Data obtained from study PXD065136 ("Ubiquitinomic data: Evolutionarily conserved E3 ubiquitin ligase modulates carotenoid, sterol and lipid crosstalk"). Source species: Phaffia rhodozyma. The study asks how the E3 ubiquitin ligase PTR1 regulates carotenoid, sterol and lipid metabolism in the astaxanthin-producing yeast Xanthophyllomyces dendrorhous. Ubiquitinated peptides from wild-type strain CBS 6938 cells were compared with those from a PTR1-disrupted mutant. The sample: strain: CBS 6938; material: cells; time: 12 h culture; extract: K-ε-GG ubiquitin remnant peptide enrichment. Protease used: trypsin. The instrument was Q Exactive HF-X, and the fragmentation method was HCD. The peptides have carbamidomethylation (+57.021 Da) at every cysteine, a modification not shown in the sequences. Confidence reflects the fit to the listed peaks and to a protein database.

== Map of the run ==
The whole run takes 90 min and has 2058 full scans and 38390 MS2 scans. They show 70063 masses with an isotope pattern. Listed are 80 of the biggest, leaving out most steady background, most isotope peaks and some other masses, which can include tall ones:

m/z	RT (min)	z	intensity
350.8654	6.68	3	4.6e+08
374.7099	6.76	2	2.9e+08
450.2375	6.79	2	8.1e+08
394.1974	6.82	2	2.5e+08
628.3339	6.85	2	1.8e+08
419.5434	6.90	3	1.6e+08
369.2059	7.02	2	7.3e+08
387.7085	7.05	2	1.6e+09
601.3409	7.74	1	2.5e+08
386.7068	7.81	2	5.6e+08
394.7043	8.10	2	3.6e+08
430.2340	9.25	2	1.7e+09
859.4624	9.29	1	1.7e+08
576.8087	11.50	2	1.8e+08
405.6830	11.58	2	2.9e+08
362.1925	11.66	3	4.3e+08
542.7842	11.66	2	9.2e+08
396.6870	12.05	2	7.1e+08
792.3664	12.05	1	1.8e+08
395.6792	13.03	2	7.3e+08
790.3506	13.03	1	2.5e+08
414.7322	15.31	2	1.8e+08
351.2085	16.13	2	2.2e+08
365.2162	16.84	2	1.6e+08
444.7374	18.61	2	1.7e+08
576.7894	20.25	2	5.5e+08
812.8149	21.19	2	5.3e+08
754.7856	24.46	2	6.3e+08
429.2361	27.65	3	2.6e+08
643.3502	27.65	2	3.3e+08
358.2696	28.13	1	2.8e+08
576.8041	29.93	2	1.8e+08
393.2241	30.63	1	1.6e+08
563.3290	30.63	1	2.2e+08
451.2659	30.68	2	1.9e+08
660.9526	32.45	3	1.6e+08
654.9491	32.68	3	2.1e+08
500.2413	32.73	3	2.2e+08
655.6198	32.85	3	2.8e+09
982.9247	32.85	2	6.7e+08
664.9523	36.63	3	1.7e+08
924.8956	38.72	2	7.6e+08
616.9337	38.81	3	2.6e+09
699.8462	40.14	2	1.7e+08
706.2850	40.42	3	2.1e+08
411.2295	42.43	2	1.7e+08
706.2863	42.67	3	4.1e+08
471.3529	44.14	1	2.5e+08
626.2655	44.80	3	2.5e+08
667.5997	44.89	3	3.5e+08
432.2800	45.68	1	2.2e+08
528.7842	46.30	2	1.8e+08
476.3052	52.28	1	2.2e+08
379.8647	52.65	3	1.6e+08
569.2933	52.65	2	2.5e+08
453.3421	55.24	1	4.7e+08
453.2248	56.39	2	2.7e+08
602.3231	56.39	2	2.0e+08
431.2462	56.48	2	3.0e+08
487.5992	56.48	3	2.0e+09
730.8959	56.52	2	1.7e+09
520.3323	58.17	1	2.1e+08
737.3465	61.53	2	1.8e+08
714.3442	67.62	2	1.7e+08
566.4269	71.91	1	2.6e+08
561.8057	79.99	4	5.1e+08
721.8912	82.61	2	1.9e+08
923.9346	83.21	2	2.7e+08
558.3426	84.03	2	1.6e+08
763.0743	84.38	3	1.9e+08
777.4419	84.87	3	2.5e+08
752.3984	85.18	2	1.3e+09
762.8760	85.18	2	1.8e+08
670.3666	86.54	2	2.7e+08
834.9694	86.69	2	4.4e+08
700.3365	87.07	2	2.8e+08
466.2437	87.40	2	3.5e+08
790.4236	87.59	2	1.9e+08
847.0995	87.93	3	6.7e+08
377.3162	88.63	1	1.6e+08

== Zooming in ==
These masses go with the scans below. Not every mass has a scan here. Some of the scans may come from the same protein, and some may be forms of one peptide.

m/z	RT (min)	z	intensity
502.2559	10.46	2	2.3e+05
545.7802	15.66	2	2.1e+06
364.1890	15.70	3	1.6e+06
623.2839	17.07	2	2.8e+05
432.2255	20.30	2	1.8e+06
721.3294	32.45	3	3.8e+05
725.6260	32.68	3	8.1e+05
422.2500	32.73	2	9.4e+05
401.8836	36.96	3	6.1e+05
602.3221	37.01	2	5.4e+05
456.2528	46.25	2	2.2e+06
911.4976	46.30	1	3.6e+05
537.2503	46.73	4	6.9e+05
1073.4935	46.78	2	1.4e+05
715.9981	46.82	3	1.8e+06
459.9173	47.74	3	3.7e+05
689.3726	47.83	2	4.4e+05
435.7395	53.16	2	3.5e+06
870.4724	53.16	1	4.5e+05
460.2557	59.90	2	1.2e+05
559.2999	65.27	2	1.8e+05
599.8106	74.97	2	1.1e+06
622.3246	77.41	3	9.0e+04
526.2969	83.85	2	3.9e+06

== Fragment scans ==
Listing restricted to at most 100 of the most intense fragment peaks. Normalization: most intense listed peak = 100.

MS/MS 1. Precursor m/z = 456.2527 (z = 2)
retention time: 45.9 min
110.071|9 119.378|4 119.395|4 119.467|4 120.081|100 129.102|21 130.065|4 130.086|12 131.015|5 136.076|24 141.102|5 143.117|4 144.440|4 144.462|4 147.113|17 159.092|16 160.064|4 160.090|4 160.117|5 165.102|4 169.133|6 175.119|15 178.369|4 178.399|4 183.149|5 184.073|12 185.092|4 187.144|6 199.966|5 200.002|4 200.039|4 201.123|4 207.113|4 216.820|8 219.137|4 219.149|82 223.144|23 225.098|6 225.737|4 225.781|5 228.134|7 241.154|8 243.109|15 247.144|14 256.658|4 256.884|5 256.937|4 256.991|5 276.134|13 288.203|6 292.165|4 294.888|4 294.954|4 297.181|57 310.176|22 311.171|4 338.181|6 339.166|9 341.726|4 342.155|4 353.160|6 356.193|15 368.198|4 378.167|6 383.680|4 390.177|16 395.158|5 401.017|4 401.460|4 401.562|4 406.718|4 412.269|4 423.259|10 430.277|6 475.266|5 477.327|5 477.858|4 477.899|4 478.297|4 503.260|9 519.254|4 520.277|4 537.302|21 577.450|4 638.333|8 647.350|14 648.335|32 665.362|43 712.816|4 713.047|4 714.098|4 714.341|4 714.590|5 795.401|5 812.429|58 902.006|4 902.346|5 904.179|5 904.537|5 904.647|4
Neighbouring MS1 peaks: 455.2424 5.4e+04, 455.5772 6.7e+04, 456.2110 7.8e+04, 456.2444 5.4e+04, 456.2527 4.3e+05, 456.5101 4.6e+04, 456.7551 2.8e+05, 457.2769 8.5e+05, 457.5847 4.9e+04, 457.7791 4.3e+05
Best hit: VFQNLYK
Chance of being right: 0.99
Runners-up: none in contention
From: Succinate--CoA ligase [ADP-forming] subunit beta, mitochondrial (A0A0F7SWJ9, Phaffia rhodozyma)
Ions assigned:
imm(F) 120.081
a2 219.149
y6 812.429
y5 665.362
y5-NH3 648.335
imm(Y) 136.076
y2 310.176
y4 537.302
y1-H2O 129.102
y1 147.113
int(FQN) 390.177
int(QN) 243.109
int(QNL) 356.193
b2 247.144
int(FQ) 276.134
y1-NH3 130.086
y3 423.259
int(FQNL) 503.260
int(NL) 228.134
y6-NH3 795.401
y2-H2O 292.165
y6 2+ 406.718
int(QNLY) 519.254
y4-NH3 520.277

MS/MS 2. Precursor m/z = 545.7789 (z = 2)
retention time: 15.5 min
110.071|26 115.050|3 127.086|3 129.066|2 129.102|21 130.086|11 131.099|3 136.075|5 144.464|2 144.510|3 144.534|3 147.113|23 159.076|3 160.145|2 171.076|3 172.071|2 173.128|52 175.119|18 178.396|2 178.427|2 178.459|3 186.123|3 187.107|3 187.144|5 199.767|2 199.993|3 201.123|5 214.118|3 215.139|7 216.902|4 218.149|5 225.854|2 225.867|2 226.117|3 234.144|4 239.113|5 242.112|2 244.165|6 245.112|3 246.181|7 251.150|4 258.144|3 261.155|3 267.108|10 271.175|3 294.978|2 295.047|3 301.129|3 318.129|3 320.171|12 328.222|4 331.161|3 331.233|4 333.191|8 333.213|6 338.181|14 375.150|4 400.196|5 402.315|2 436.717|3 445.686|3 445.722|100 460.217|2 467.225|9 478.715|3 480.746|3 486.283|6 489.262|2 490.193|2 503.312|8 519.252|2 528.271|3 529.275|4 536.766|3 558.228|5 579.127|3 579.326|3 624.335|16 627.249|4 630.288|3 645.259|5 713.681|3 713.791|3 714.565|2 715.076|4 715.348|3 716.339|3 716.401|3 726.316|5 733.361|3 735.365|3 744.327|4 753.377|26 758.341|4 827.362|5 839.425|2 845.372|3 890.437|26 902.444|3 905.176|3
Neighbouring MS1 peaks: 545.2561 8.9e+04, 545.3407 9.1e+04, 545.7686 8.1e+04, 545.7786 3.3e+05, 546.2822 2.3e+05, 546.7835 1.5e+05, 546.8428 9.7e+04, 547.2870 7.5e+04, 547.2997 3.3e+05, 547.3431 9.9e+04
Best hit: SIHEYQSVK
Chance of being right: 0.99
Runners-up: none in contention
From: Succinate--CoA ligase [ADP-forming] subunit beta, mitochondrial (A0A0F7SWJ9, Phaffia rhodozyma)
Ions assigned:
y7 2+ 445.722
a2 173.128
imm(H) 110.071
y7 890.437
y6 753.377
y1 147.113
y1-H2O 129.102
y5 624.335
b3 338.181
b3-H2O 320.171
y1-NH3 130.086
int(HE) 267.108
b4 467.225
y2 246.181
y3 333.213
b7-H2O 827.362
int(HEYQ) 558.228
b2 201.123
imm(Y) 136.075
int(HE-CO) 239.113
int(IH) 251.150
b6 758.341
b5 630.288
y6-H2O 735.365
int(SV) 187.107
y7-H2O 2+ 436.717
b7 845.372

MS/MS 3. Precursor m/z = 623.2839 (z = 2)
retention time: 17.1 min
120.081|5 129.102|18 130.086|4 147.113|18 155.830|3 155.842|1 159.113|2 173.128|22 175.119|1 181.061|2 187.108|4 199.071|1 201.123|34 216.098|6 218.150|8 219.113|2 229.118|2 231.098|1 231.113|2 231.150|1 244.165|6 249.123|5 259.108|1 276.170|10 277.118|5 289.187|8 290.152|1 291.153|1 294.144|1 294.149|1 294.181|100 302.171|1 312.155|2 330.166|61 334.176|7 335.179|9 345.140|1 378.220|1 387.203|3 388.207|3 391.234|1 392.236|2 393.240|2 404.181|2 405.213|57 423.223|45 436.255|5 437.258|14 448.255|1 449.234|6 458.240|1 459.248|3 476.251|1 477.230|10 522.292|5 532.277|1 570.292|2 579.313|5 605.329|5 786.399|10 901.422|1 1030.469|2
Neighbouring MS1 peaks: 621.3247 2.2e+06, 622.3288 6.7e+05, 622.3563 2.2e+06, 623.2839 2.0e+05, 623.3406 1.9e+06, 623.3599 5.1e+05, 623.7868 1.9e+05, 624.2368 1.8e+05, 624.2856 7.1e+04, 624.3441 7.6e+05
Best hit: SQEDPGEVDAAK
Chance of being right: 0.98
Runners-up: none in contention
From: Succinate--CoA ligase [ADP-forming] subunit beta, mitochondrial (A0A0F7SWJ9, Phaffia rhodozyma)
Ions assigned:
y2-NH3 201.123
y1 147.113
y1-H2O 129.102
y8 786.399
y2 218.150
y3 289.187
b2 216.098
y1-NH3 130.086
y10 1030.469
b2-NH3 199.071
y9 901.422
b3 345.140

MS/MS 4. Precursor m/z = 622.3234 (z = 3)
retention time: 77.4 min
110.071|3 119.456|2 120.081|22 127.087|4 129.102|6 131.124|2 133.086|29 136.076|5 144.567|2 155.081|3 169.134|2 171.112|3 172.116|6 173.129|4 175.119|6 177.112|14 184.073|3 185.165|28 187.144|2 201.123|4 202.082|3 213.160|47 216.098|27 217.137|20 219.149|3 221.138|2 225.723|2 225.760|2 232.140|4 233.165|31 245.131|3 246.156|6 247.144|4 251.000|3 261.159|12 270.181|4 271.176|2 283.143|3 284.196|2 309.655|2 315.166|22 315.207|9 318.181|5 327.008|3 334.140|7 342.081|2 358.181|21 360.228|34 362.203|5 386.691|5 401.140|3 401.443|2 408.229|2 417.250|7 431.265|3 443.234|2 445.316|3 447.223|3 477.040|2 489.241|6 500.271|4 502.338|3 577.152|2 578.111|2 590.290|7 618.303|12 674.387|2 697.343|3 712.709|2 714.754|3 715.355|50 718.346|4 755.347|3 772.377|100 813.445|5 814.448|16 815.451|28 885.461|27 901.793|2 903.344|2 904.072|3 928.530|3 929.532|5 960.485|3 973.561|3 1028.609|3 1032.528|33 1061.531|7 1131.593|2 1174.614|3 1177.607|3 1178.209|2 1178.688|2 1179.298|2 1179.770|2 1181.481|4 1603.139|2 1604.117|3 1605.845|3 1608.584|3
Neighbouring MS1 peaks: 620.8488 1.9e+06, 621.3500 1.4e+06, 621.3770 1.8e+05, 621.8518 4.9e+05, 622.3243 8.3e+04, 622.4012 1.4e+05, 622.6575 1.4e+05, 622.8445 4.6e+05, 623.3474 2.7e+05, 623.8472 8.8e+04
Best hit: MLGEFLITK[GG]QTGAEGR
Chance of being right: 0.90
Runners-up: none in contention
From: Succinate--CoA ligase [ADP-forming] subunit beta, mitochondrial (A0A0F7SWJ9, Phaffia rhodozyma)
Ions assigned:
imm(F) 120.081
a2 217.137
y6 590.290
y9 1061.531
y1 175.119
y5 489.241
y2 232.140
y7 718.346
b2 245.131
y10 1174.614
y8 960.485

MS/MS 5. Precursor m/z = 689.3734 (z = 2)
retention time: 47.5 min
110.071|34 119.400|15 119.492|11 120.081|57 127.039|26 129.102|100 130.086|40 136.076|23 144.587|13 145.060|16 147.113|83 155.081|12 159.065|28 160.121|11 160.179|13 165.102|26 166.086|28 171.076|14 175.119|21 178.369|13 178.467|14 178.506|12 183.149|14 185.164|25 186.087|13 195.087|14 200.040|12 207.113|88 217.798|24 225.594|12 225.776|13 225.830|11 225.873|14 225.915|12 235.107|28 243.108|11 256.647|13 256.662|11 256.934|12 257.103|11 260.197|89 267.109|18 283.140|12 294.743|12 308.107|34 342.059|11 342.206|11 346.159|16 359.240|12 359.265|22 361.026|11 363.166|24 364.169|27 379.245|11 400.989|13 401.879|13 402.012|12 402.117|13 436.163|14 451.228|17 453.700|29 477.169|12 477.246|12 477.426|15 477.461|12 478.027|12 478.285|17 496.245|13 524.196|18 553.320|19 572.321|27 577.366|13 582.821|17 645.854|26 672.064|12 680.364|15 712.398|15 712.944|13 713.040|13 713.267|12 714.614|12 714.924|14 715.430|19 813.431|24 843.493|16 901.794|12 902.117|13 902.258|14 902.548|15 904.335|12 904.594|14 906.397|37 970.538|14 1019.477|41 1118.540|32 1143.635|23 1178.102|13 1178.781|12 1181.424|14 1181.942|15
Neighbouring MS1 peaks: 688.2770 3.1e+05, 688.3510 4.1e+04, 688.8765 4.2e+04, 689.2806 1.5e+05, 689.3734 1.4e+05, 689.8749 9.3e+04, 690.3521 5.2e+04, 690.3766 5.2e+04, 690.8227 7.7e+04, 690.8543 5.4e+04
Best hit: SFGDKQNELVIK
Chance of being right: 0.99
Runners-up: none in contention
From: Succinate--CoA ligase [ADP-forming] subunit beta, mitochondrial (A0A0F7SWJ9, Phaffia rhodozyma)
Ions assigned:
y1-H2O 129.102
y2 260.197
a2 207.113
y1 147.113
imm(F) 120.081
b9 1019.477
y1-NH3 130.086
b8 906.397
b10 1118.540
b8 2+ 453.700
b2 235.107
y10 2+ 572.321
y11 2+ 645.854
y10 1143.635
y3 359.265
y6 715.430
y7 843.493
precursor-H2O 2+ 680.364

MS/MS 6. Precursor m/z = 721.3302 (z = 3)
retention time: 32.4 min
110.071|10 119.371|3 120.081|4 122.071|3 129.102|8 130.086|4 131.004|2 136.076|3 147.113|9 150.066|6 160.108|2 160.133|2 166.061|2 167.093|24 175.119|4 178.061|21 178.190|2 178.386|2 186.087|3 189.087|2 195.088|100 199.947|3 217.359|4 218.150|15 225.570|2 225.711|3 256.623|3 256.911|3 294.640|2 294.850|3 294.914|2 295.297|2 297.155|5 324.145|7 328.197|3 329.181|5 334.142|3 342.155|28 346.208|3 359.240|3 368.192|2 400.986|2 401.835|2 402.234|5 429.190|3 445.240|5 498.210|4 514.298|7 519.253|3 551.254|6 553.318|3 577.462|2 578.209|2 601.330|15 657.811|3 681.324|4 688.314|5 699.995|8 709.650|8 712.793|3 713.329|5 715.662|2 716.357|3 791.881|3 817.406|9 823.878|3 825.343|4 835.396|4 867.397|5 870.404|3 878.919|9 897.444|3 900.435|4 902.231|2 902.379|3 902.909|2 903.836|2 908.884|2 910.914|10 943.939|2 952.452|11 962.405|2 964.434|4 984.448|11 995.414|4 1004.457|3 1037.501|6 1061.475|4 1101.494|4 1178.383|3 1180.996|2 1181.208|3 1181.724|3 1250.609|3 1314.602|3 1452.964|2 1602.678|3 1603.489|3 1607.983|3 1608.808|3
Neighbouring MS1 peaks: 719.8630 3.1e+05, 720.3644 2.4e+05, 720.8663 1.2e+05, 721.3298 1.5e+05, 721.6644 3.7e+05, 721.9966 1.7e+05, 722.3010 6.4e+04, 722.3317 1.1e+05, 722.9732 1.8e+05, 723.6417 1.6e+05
Best hit: GHFSSGFQGGVHM[Oxidation]TDSPAQAK
Chance of being right: 0.99
Runners-up: none in contention
From: Succinate--CoA ligase [ADP-forming] subunit beta, mitochondrial (A0A0F7SWJ9, Phaffia rhodozyma)
Ions assigned:
b2 195.088
b3 342.155
a2 167.093
y2 218.150
y6 601.330
y19-CH4SO 2+ 952.452
y19 2+ 984.448
imm(H) 110.071
y18 2+ 910.914
y18-CH4SO 2+ 878.919
y1 147.113
y8 817.406
y1-H2O 129.102
precursor-CH4SO 3+ 699.995
y5 514.298
b3-H2O 324.145
y10 2+ 551.254
y10-CH4SO 1037.501
y17 2+ 867.397
int(PAQ) 297.155
y3-NH3 329.181
y14-NH3 2+ 713.329
y17-CH4SO 2+ 835.396
b5-H2O 498.210
y10 1101.494
y9-CH4SO 900.435
b11 1061.475
imm(F) 120.081
y9 964.434
y1-NH3 130.086
y3-H2O 328.197
y10-CH4SO 2+ 519.253
y16-CH4SO 2+ 791.881
y13-CH4SO 1250.609
y7 716.357
y13 1314.602
int(QG) 186.087
y13 2+ 657.811
y3 346.208
b4 429.190
y16 2+ 823.878
b10 962.405
int(PAQA) 368.192
b18 2+ 908.884

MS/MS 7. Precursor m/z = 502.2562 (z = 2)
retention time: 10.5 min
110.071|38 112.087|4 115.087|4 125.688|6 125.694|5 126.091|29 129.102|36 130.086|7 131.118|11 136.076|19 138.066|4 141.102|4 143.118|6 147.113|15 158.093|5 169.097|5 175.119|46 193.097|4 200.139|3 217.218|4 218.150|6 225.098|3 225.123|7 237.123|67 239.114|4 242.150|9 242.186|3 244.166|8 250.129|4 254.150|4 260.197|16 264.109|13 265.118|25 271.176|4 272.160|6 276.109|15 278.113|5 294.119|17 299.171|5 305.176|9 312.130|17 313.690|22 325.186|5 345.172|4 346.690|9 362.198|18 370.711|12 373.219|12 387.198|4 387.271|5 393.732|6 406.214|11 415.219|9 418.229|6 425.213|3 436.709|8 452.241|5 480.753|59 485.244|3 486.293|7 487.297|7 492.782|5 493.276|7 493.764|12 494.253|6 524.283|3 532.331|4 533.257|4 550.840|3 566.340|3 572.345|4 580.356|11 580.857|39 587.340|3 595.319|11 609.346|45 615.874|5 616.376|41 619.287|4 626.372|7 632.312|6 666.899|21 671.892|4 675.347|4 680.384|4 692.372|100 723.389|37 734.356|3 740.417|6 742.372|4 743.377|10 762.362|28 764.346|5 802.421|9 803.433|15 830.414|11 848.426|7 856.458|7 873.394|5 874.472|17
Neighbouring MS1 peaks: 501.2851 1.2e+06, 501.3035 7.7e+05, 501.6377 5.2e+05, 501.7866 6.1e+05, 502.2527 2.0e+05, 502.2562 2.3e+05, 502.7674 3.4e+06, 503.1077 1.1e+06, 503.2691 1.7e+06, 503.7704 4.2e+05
Best hit: LQGTADAEAK
Chance of being right: 0.90
Runners-up: none in contention
From: Succinate--CoA ligase [ADP-forming] subunit beta, mitochondrial (A0A0F7SWJ9, Phaffia rhodozyma)
Ions assigned:
y1-H2O 129.102
y8 762.362
y1 147.113
b2 242.150
y9-H2O 2+ 436.709
y1-NH3 130.086
b2-NH3 225.123
y4 418.229
y2 218.150
y9-NH3 873.394
b3 299.171
a3 271.176
y5 533.257
y2-H2O 200.139

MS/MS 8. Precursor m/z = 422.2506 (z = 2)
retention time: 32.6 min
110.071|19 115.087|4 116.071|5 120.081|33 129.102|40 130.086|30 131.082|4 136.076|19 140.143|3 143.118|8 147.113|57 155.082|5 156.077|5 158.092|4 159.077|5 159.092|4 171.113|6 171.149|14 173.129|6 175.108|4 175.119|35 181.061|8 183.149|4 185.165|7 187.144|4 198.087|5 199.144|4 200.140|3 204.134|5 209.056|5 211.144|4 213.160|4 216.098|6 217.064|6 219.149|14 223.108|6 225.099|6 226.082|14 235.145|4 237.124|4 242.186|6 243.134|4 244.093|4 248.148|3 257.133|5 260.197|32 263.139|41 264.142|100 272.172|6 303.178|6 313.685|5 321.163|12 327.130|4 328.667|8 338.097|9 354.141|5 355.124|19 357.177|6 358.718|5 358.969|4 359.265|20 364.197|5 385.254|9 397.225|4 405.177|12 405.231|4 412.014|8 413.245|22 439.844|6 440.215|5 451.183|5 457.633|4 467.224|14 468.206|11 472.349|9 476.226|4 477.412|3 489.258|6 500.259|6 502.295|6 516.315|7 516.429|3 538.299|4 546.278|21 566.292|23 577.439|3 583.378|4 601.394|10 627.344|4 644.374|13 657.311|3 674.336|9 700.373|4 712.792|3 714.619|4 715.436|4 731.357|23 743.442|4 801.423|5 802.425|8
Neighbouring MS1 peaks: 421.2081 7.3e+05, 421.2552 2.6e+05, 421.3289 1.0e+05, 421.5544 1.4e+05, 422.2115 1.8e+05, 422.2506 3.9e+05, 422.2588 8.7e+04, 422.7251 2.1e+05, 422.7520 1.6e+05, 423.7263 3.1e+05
Compared with scan 5, this peptide measures about 534.25 Da lighter. The peaks in common include that scan's y1, y2, y3 and y6.
Best hit: QNELVIK
Chance of being right: 0.99
Runners-up: none in contention
From: Succinate--CoA ligase [ADP-forming] subunit beta, mitochondrial (A0A0F7SWJ9, Phaffia rhodozyma)
Ions assigned:
y1 147.113
y1-H2O 129.102
y2 260.197
y1-NH3 130.086
b5-H2O 566.292
precursor-H2O 2+ 413.245
y3 359.265
b3-NH3 355.124
b4-H2O 467.224
b2-NH3 226.082
b4-NH3 468.206
y5 601.394
y4 472.349
int(NEL) 357.177
y2-H2O 242.186
b2-H2O 225.099
b3-H2O 354.141
y5-H2O 583.378
y6 715.436

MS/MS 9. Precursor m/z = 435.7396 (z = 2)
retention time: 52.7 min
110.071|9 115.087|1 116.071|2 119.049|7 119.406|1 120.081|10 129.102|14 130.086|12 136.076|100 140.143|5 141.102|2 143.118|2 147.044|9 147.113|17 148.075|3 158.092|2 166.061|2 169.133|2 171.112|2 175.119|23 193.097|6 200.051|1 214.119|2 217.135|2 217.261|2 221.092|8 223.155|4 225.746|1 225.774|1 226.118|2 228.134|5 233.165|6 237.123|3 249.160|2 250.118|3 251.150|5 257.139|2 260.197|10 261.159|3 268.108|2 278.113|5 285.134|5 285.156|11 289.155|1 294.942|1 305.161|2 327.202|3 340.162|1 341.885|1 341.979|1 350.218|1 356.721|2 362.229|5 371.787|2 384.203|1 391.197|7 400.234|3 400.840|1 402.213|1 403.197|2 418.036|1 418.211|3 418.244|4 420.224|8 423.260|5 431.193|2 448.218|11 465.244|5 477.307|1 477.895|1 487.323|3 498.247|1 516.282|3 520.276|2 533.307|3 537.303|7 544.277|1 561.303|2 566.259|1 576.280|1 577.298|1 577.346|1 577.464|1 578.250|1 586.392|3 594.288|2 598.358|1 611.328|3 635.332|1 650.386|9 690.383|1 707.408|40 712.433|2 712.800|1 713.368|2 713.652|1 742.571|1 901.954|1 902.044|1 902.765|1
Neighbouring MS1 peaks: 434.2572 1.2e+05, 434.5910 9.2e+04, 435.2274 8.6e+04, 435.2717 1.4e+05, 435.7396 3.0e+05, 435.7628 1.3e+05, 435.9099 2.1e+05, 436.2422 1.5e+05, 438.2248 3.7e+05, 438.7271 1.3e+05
Best hit: YGLNYIK
Chance of being right: 0.99
Runners-up: none in contention
From: Succinate--CoA ligase [ADP-forming] subunit beta, mitochondrial (A0A0F7SWJ9, Phaffia rhodozyma)
Ions assigned:
imm(Y) 136.076
y6 707.408
y1 147.113
y1-H2O 129.102
y1-NH3 130.086
b4 448.218
int(GLN) 285.156
y2 260.197
y5 650.386
b2 221.092
a4 420.224
y4 537.303
int(LNY) 391.197
a2 193.097
int(LN) 228.134
int(NY) 278.113
y3 423.260
int(NY-CO) 250.118
int(GL-CO) 143.118
int(GL) 171.112
b4-NH3 431.193
y4-NH3 520.276
y6-NH3 690.383

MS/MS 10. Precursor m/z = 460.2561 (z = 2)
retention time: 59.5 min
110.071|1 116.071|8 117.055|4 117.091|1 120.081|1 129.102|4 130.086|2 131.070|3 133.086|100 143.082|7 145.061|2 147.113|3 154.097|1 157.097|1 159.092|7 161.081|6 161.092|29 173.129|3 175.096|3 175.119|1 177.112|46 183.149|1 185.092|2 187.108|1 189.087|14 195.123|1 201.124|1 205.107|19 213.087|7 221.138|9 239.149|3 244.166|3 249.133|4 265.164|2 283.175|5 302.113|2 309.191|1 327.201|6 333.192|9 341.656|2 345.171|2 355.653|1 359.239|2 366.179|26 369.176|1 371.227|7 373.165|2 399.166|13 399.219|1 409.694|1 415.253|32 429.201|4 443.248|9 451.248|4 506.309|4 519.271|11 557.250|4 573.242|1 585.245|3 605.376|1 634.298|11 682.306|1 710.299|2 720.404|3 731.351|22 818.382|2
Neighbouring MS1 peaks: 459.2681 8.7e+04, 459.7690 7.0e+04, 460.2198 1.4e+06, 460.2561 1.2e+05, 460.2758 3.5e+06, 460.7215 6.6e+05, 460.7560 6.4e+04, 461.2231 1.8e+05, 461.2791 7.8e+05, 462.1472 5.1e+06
Best hit: QADVFALR
Chance of being right: 0.90
Runners-up: none in contention
From: Succinate--CoA ligase [ADP-forming] subunit beta, mitochondrial (A0A0F7SWJ9, Phaffia rhodozyma)
Ions assigned:
y4 506.309
precursor-H2O 2+ 451.248
y6 720.404
y3 359.239
y1 175.119
imm(F) 120.081
y5 605.376
Probable co-eluting peptide: TSPDWWK (2+), giving y1 147.113, b2 189.087, y2 333.192, y3 519.271, y4 634.298, y5 731.351, y6 818.382

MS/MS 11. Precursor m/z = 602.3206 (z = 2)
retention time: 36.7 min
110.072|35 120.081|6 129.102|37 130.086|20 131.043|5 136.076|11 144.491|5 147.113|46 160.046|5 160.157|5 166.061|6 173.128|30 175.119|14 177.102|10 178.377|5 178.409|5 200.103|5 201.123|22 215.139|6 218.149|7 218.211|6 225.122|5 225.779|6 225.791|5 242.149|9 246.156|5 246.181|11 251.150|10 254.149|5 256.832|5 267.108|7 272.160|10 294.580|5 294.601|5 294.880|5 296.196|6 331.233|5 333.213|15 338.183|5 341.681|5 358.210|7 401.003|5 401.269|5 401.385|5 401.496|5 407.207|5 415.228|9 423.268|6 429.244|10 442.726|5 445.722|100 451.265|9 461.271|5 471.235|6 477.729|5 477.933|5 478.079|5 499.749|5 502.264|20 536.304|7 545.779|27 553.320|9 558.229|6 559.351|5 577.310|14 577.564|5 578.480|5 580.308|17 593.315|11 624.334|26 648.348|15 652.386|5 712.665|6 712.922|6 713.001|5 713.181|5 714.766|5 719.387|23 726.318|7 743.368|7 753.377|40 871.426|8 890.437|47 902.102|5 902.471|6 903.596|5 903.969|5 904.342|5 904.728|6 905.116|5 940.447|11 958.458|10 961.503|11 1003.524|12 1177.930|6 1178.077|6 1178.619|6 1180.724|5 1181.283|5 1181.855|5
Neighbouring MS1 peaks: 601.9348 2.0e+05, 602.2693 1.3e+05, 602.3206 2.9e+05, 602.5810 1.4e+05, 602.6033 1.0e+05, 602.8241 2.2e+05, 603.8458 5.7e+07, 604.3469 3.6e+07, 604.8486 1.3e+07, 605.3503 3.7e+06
Compared with scan 2, this peptide measures about 113.08 Da heavier. Shared peaks include scan 2's y1, y2, y3, y5, y6, y7 and y7 2+. Moved by the same mass: that scan's b3 to 451.265 (b4 here), b4 to 580.308 (b5 here), b5 to 743.368 (b6 here), b6 to 871.426 (b7 here), b7 to 958.458 (b8 here).
Best hit: LSIHEYQSVK
Chance of being right: 0.99
Runners-up: none in contention
From: Succinate--CoA ligase [ADP-forming] subunit beta, mitochondrial (A0A0F7SWJ9, Phaffia rhodozyma)
Ions assigned:
y7 2+ 445.722
y7 890.437
y1 147.113
y6 753.377
y1-H2O 129.102
imm(H) 110.072
a2 173.128
y9 2+ 545.779
y5 624.334
b2 201.123
y1-NH3 130.086
y8 2+ 502.264
b5 580.308
y3 333.213
y8 1003.524
y2 246.181
precursor-H2O 2+ 593.315
imm(Y) 136.076
b8-H2O 940.447
int(IH) 251.150
b8 958.458
b4 451.265
b7 871.426
b6 743.368
int(HE) 267.108
int(HEYQ) 558.229
b3-H2O 296.196
a4 423.268
y4 461.271
int(SIH) 338.183

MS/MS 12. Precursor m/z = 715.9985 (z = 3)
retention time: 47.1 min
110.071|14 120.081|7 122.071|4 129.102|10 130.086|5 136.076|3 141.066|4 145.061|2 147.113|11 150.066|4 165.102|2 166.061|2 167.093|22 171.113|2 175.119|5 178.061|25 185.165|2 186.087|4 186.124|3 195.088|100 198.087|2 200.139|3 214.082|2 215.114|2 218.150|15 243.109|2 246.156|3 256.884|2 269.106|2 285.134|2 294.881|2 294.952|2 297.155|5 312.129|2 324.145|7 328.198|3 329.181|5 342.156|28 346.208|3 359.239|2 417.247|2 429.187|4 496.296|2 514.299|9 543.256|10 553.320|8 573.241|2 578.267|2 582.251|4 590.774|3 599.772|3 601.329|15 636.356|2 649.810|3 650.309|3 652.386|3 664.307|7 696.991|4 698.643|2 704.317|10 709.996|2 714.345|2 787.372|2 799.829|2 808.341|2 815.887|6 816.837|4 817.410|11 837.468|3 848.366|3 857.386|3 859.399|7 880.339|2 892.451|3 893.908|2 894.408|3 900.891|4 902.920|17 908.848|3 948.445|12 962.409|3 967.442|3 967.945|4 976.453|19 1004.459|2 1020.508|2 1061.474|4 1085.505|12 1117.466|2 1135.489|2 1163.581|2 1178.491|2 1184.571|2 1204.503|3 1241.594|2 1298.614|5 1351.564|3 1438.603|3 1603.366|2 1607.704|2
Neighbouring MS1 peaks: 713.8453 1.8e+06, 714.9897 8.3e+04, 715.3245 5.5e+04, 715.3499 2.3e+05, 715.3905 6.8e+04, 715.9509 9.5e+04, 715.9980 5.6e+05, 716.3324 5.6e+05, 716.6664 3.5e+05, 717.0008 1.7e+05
Relative to scan 6, this peptide measures about 16.00 Da lighter. Recurring here: scan 6's b10, b11, y1, y2, y3, y5, y6 and y8. Moved by the same mass, divided by the ion's charge: scan 6's b18 2+ to 900.891, y9 to 948.445, y10 to 1085.505, y10 2+ to 543.256, y13 to 1298.614.
Best hit: GHFSSGFQGGVHMTDSPAQAK
Chance of being right: 0.99
Runners-up: none in contention
From: Succinate--CoA ligase [ADP-forming] subunit beta, mitochondrial (A0A0F7SWJ9, Phaffia rhodozyma)
Ions assigned:
b2 195.088
b3 342.156
a2 167.093
y19 2+ 976.453
y18 2+ 902.920
y2 218.150
y6 601.329
imm(H) 110.071
y9 948.445
y10 1085.505
y8 817.410
y1 147.113
y1-H2O 129.102
y10 2+ 543.256
y5 514.299
y17 2+ 859.399
imm(F) 120.081
b3-H2O 324.145
y16 2+ 815.887
y1-NH3 130.086
y13 1298.614
int(PAQ) 297.155
y3-NH3 329.181
b4 429.187
y19-NH3 2+ 967.945
b11 1061.474
b18 2+ 900.891
y20 3+ 696.991
int(QG) 186.087
y3 346.208
b12 2+ 599.772
y19-H2O 2+ 967.442
y13 2+ 13C 650.309
y13 2+ 649.810
y2-H2O 200.139
y3-H2O 328.198
b10 962.409
y18-NH3 2+ 894.408
b8 848.366
int(QGG) 243.109
int(HF) 285.134
b6 573.241
int(SG) 145.061
y4 417.247
int(HM) 269.106
y12 1241.594
precursor-H2O 3+ 709.996
y15 2+ 787.372
y11 1184.571
y18-H2O 2+ 893.908

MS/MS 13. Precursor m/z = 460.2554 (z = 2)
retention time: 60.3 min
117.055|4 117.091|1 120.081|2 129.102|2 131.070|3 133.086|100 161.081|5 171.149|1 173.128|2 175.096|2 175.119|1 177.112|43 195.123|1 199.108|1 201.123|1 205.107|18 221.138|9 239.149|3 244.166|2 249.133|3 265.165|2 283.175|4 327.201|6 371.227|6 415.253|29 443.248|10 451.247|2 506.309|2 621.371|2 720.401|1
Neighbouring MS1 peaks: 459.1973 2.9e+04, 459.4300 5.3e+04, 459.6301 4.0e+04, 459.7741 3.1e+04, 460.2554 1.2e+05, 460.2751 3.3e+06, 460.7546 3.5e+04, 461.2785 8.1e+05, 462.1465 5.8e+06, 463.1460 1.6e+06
The same precursor as scan 10. Shared peaks include that scan's y1, y4 and y6.
Best hit: QADVFALR
Chance of being right: 0.90
Runners-up: none in contention
From: Succinate--CoA ligase [ADP-forming] subunit beta, mitochondrial (A0A0F7SWJ9, Phaffia rhodozyma)
Ions assigned:
imm(F) 120.081
y4 506.309
precursor-H2O 2+ 451.247
y1 175.119
y6 720.401

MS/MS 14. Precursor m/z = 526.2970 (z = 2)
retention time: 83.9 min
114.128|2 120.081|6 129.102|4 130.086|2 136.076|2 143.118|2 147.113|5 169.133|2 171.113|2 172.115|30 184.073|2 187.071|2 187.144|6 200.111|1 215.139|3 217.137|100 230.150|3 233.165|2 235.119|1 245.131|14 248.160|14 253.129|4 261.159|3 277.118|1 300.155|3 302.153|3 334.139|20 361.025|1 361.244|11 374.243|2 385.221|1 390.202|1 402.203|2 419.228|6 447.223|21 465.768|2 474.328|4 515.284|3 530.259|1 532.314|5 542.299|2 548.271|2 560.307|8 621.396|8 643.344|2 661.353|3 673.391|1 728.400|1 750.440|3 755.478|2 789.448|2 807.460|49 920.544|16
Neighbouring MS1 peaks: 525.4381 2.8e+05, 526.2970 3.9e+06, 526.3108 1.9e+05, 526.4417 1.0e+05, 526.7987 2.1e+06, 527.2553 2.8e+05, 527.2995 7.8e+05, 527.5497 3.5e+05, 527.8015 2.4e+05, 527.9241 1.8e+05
Compared with scan 4, the neutral mass is about 813.37 Da lighter. Recurring here: scan 4's b2. Moved by the same mass: scan 4's y8 to 147.113 (y1 here), y9 to 248.160 (y2 here), y10 to 361.244 (y3 here).
Best hit: MLGEFLITK
Chance of being right: 0.99
Runners-up: none in contention
From: Succinate--CoA ligase [ADP-forming] subunit beta, mitochondrial (A0A0F7SWJ9, Phaffia rhodozyma)
Ions assigned:
a2 217.137
y7 807.460
int(LGEF) 447.223
int(GEF) 334.139
y8 920.544
b2 245.131
y2 248.160
y3 361.244
y5 621.396
imm(F) 120.081
int(IT-CO) 187.144
y1 147.113
y4 474.328
y1-H2O 129.102
int(IT) 215.139
y6 750.440
int(FL) 261.159
int(LGE) 300.155
b3 302.153
y2-H2O 230.150
int(GE) 187.071
int(LG) 171.113
int(LG-CO) 143.118
int(FLI) 374.243
y7-H2O 789.448
y1-NH3 130.086
int(FL-CO) 233.165
int(EF) 277.118
int(EFL) 390.202

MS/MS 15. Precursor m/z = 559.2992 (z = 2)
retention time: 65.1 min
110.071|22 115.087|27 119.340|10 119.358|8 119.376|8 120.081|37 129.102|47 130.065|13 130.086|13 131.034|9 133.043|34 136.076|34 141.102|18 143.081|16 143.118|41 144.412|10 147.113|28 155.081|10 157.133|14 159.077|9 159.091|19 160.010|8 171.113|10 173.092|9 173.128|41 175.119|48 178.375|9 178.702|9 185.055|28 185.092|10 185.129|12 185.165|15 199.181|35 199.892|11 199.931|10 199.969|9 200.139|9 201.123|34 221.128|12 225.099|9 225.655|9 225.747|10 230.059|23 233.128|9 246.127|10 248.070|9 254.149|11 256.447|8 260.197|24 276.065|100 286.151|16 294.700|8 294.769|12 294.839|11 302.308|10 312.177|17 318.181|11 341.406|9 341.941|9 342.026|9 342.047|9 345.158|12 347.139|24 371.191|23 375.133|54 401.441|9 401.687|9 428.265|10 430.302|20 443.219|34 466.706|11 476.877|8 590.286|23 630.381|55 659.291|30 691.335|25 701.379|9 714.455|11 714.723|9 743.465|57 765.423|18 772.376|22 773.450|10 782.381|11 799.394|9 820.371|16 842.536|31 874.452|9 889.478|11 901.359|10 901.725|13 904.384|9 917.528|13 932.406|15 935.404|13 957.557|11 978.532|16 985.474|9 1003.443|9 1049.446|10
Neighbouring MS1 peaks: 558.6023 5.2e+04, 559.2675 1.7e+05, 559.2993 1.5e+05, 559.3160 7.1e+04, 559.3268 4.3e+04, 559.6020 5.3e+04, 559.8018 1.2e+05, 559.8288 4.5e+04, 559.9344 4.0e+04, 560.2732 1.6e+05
Best hit: CDVIAEGIIK
Chance of being right: 0.99
Runners-up: none in contention
From: Succinate--CoA ligase [ADP-forming] subunit beta, mitochondrial (A0A0F7SWJ9, Phaffia rhodozyma)
Ions assigned:
b2 276.065
y7 743.465
y6 630.381
b3 375.133
y1-H2O 129.102
a1 133.043
y8 842.536
y1 147.113
y2 260.197
a3 347.139
int(IAEG) 371.191
y4 430.302
y1-NH3 130.086
y9 957.557
a2 248.070

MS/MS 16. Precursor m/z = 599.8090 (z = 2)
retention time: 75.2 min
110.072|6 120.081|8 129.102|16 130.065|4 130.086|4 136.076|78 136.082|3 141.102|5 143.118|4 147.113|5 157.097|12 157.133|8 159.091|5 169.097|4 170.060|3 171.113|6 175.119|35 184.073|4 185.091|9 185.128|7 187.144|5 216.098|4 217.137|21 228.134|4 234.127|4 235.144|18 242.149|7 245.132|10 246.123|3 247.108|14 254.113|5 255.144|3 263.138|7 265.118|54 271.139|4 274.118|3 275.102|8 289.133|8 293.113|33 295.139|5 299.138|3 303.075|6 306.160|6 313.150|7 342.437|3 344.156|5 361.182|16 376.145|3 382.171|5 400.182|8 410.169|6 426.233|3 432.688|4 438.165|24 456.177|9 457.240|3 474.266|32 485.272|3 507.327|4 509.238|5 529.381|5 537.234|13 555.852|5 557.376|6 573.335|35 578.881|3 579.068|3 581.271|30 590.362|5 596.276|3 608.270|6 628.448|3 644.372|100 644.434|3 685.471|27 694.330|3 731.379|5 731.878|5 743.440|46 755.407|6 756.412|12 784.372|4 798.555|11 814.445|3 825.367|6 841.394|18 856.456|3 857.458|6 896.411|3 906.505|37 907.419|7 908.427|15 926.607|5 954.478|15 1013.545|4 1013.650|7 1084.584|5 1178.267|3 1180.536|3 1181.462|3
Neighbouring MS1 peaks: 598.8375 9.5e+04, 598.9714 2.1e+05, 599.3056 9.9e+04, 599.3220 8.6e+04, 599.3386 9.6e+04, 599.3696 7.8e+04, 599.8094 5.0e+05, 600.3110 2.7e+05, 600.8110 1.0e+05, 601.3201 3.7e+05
Best hit: EYYVAVLADR
Chance of being right: 0.99
Runners-up: none in contention
From: Succinate--CoA ligase [ADP-forming] subunit beta, mitochondrial (A0A0F7SWJ9, Phaffia rhodozyma)
Ions assigned:
y6 644.372
imm(Y) 136.076
a2 265.118
y7 743.440
y8 906.505
y5 573.335
y1 175.119
b2 293.113
y4 474.266
b3-H2O 438.165
int(YV-CO) 235.144
y3 361.182
b4-H2O 537.234
b3 456.177
b2-H2O 275.102
int(LA-CO) 157.133
int(LA) 185.128
int(YV) 263.138
b5-H2O 608.270
int(VA) 171.113
y3-NH3 344.156
int(VA-CO) 143.118
y4-NH3 457.240

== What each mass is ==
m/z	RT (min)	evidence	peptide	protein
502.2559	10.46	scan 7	LQGTADAEAK	Succinate--CoA ligase [ADP-forming] subunit beta, mitochondrial (A0A0F7SWJ9)
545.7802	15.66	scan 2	SIHEYQSVK	Succinate--CoA ligase [ADP-forming] subunit beta, mitochondrial (A0A0F7SWJ9)
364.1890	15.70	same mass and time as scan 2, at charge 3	SIHEYQSVK	Succinate--CoA ligase [ADP-forming] subunit beta, mitochondrial (A0A0F7SWJ9)
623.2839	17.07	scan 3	SQEDPGEVDAAK	Succinate--CoA ligase [ADP-forming] subunit beta, mitochondrial (A0A0F7SWJ9)
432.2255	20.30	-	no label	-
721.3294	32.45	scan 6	GHFSSGFQGGVHM[Oxidation]TDSPAQAK	Succinate--CoA ligase [ADP-forming] subunit beta, mitochondrial (A0A0F7SWJ9)
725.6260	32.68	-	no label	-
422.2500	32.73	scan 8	QNELVIK	Succinate--CoA ligase [ADP-forming] subunit beta, mitochondrial (A0A0F7SWJ9)
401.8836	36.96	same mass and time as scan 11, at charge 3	LSIHEYQSVK	Succinate--CoA ligase [ADP-forming] subunit beta, mitochondrial (A0A0F7SWJ9)
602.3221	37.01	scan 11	LSIHEYQSVK	Succinate--CoA ligase [ADP-forming] subunit beta, mitochondrial (A0A0F7SWJ9)
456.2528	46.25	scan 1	VFQNLYK	Succinate--CoA ligase [ADP-forming] subunit beta, mitochondrial (A0A0F7SWJ9)
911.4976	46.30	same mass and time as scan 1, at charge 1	VFQNLYK	Succinate--CoA ligase [ADP-forming] subunit beta, mitochondrial (A0A0F7SWJ9)
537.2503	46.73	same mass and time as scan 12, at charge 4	GHFSSGFQGGVHMTDSPAQAK	Succinate--CoA ligase [ADP-forming] subunit beta, mitochondrial (A0A0F7SWJ9)
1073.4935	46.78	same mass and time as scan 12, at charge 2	GHFSSGFQGGVHMTDSPAQAK	Succinate--CoA ligase [ADP-forming] subunit beta, mitochondrial (A0A0F7SWJ9)
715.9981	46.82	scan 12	GHFSSGFQGGVHMTDSPAQAK	Succinate--CoA ligase [ADP-forming] subunit beta, mitochondrial (A0A0F7SWJ9)
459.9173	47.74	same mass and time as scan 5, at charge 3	SFGDKQNELVIK	Succinate--CoA ligase [ADP-forming] subunit beta, mitochondrial (A0A0F7SWJ9)
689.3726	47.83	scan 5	SFGDKQNELVIK	Succinate--CoA ligase [ADP-forming] subunit beta, mitochondrial (A0A0F7SWJ9)
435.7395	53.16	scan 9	YGLNYIK	Succinate--CoA ligase [ADP-forming] subunit beta, mitochondrial (A0A0F7SWJ9)
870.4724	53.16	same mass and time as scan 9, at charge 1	YGLNYIK	Succinate--CoA ligase [ADP-forming] subunit beta, mitochondrial (A0A0F7SWJ9)
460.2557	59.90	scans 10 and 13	QADVFALR	Succinate--CoA ligase [ADP-forming] subunit beta, mitochondrial (A0A0F7SWJ9)
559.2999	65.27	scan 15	CDVIAEGIIK	Succinate--CoA ligase [ADP-forming] subunit beta, mitochondrial (A0A0F7SWJ9)
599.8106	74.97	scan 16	EYYVAVLADR	Succinate--CoA ligase [ADP-forming] subunit beta, mitochondrial (A0A0F7SWJ9)
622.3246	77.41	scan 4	MLGEFLITK[GG]QTGAEGR	Succinate--CoA ligase [ADP-forming] subunit beta, mitochondrial (A0A0F7SWJ9)
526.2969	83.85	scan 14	MLGEFLITK	Succinate--CoA ligase [ADP-forming] subunit beta, mitochondrial (A0A0F7SWJ9)

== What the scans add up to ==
- Scans 1, 2, 3, 4, 5, 6, 7, 8, 9, 10, 11, 12, 13, 14, 15 and 16: 14 peptides of Succinate--CoA ligase [ADP-forming] subunit beta, mitochondrial (A0A0F7SWJ9, Phaffia rhodozyma). These scans cover residues 22-31, 58-69, 80-100, 106-121, 137-146, 211-217, 257-264, 267-285, 356-365 and 380-389 of its 419 residues.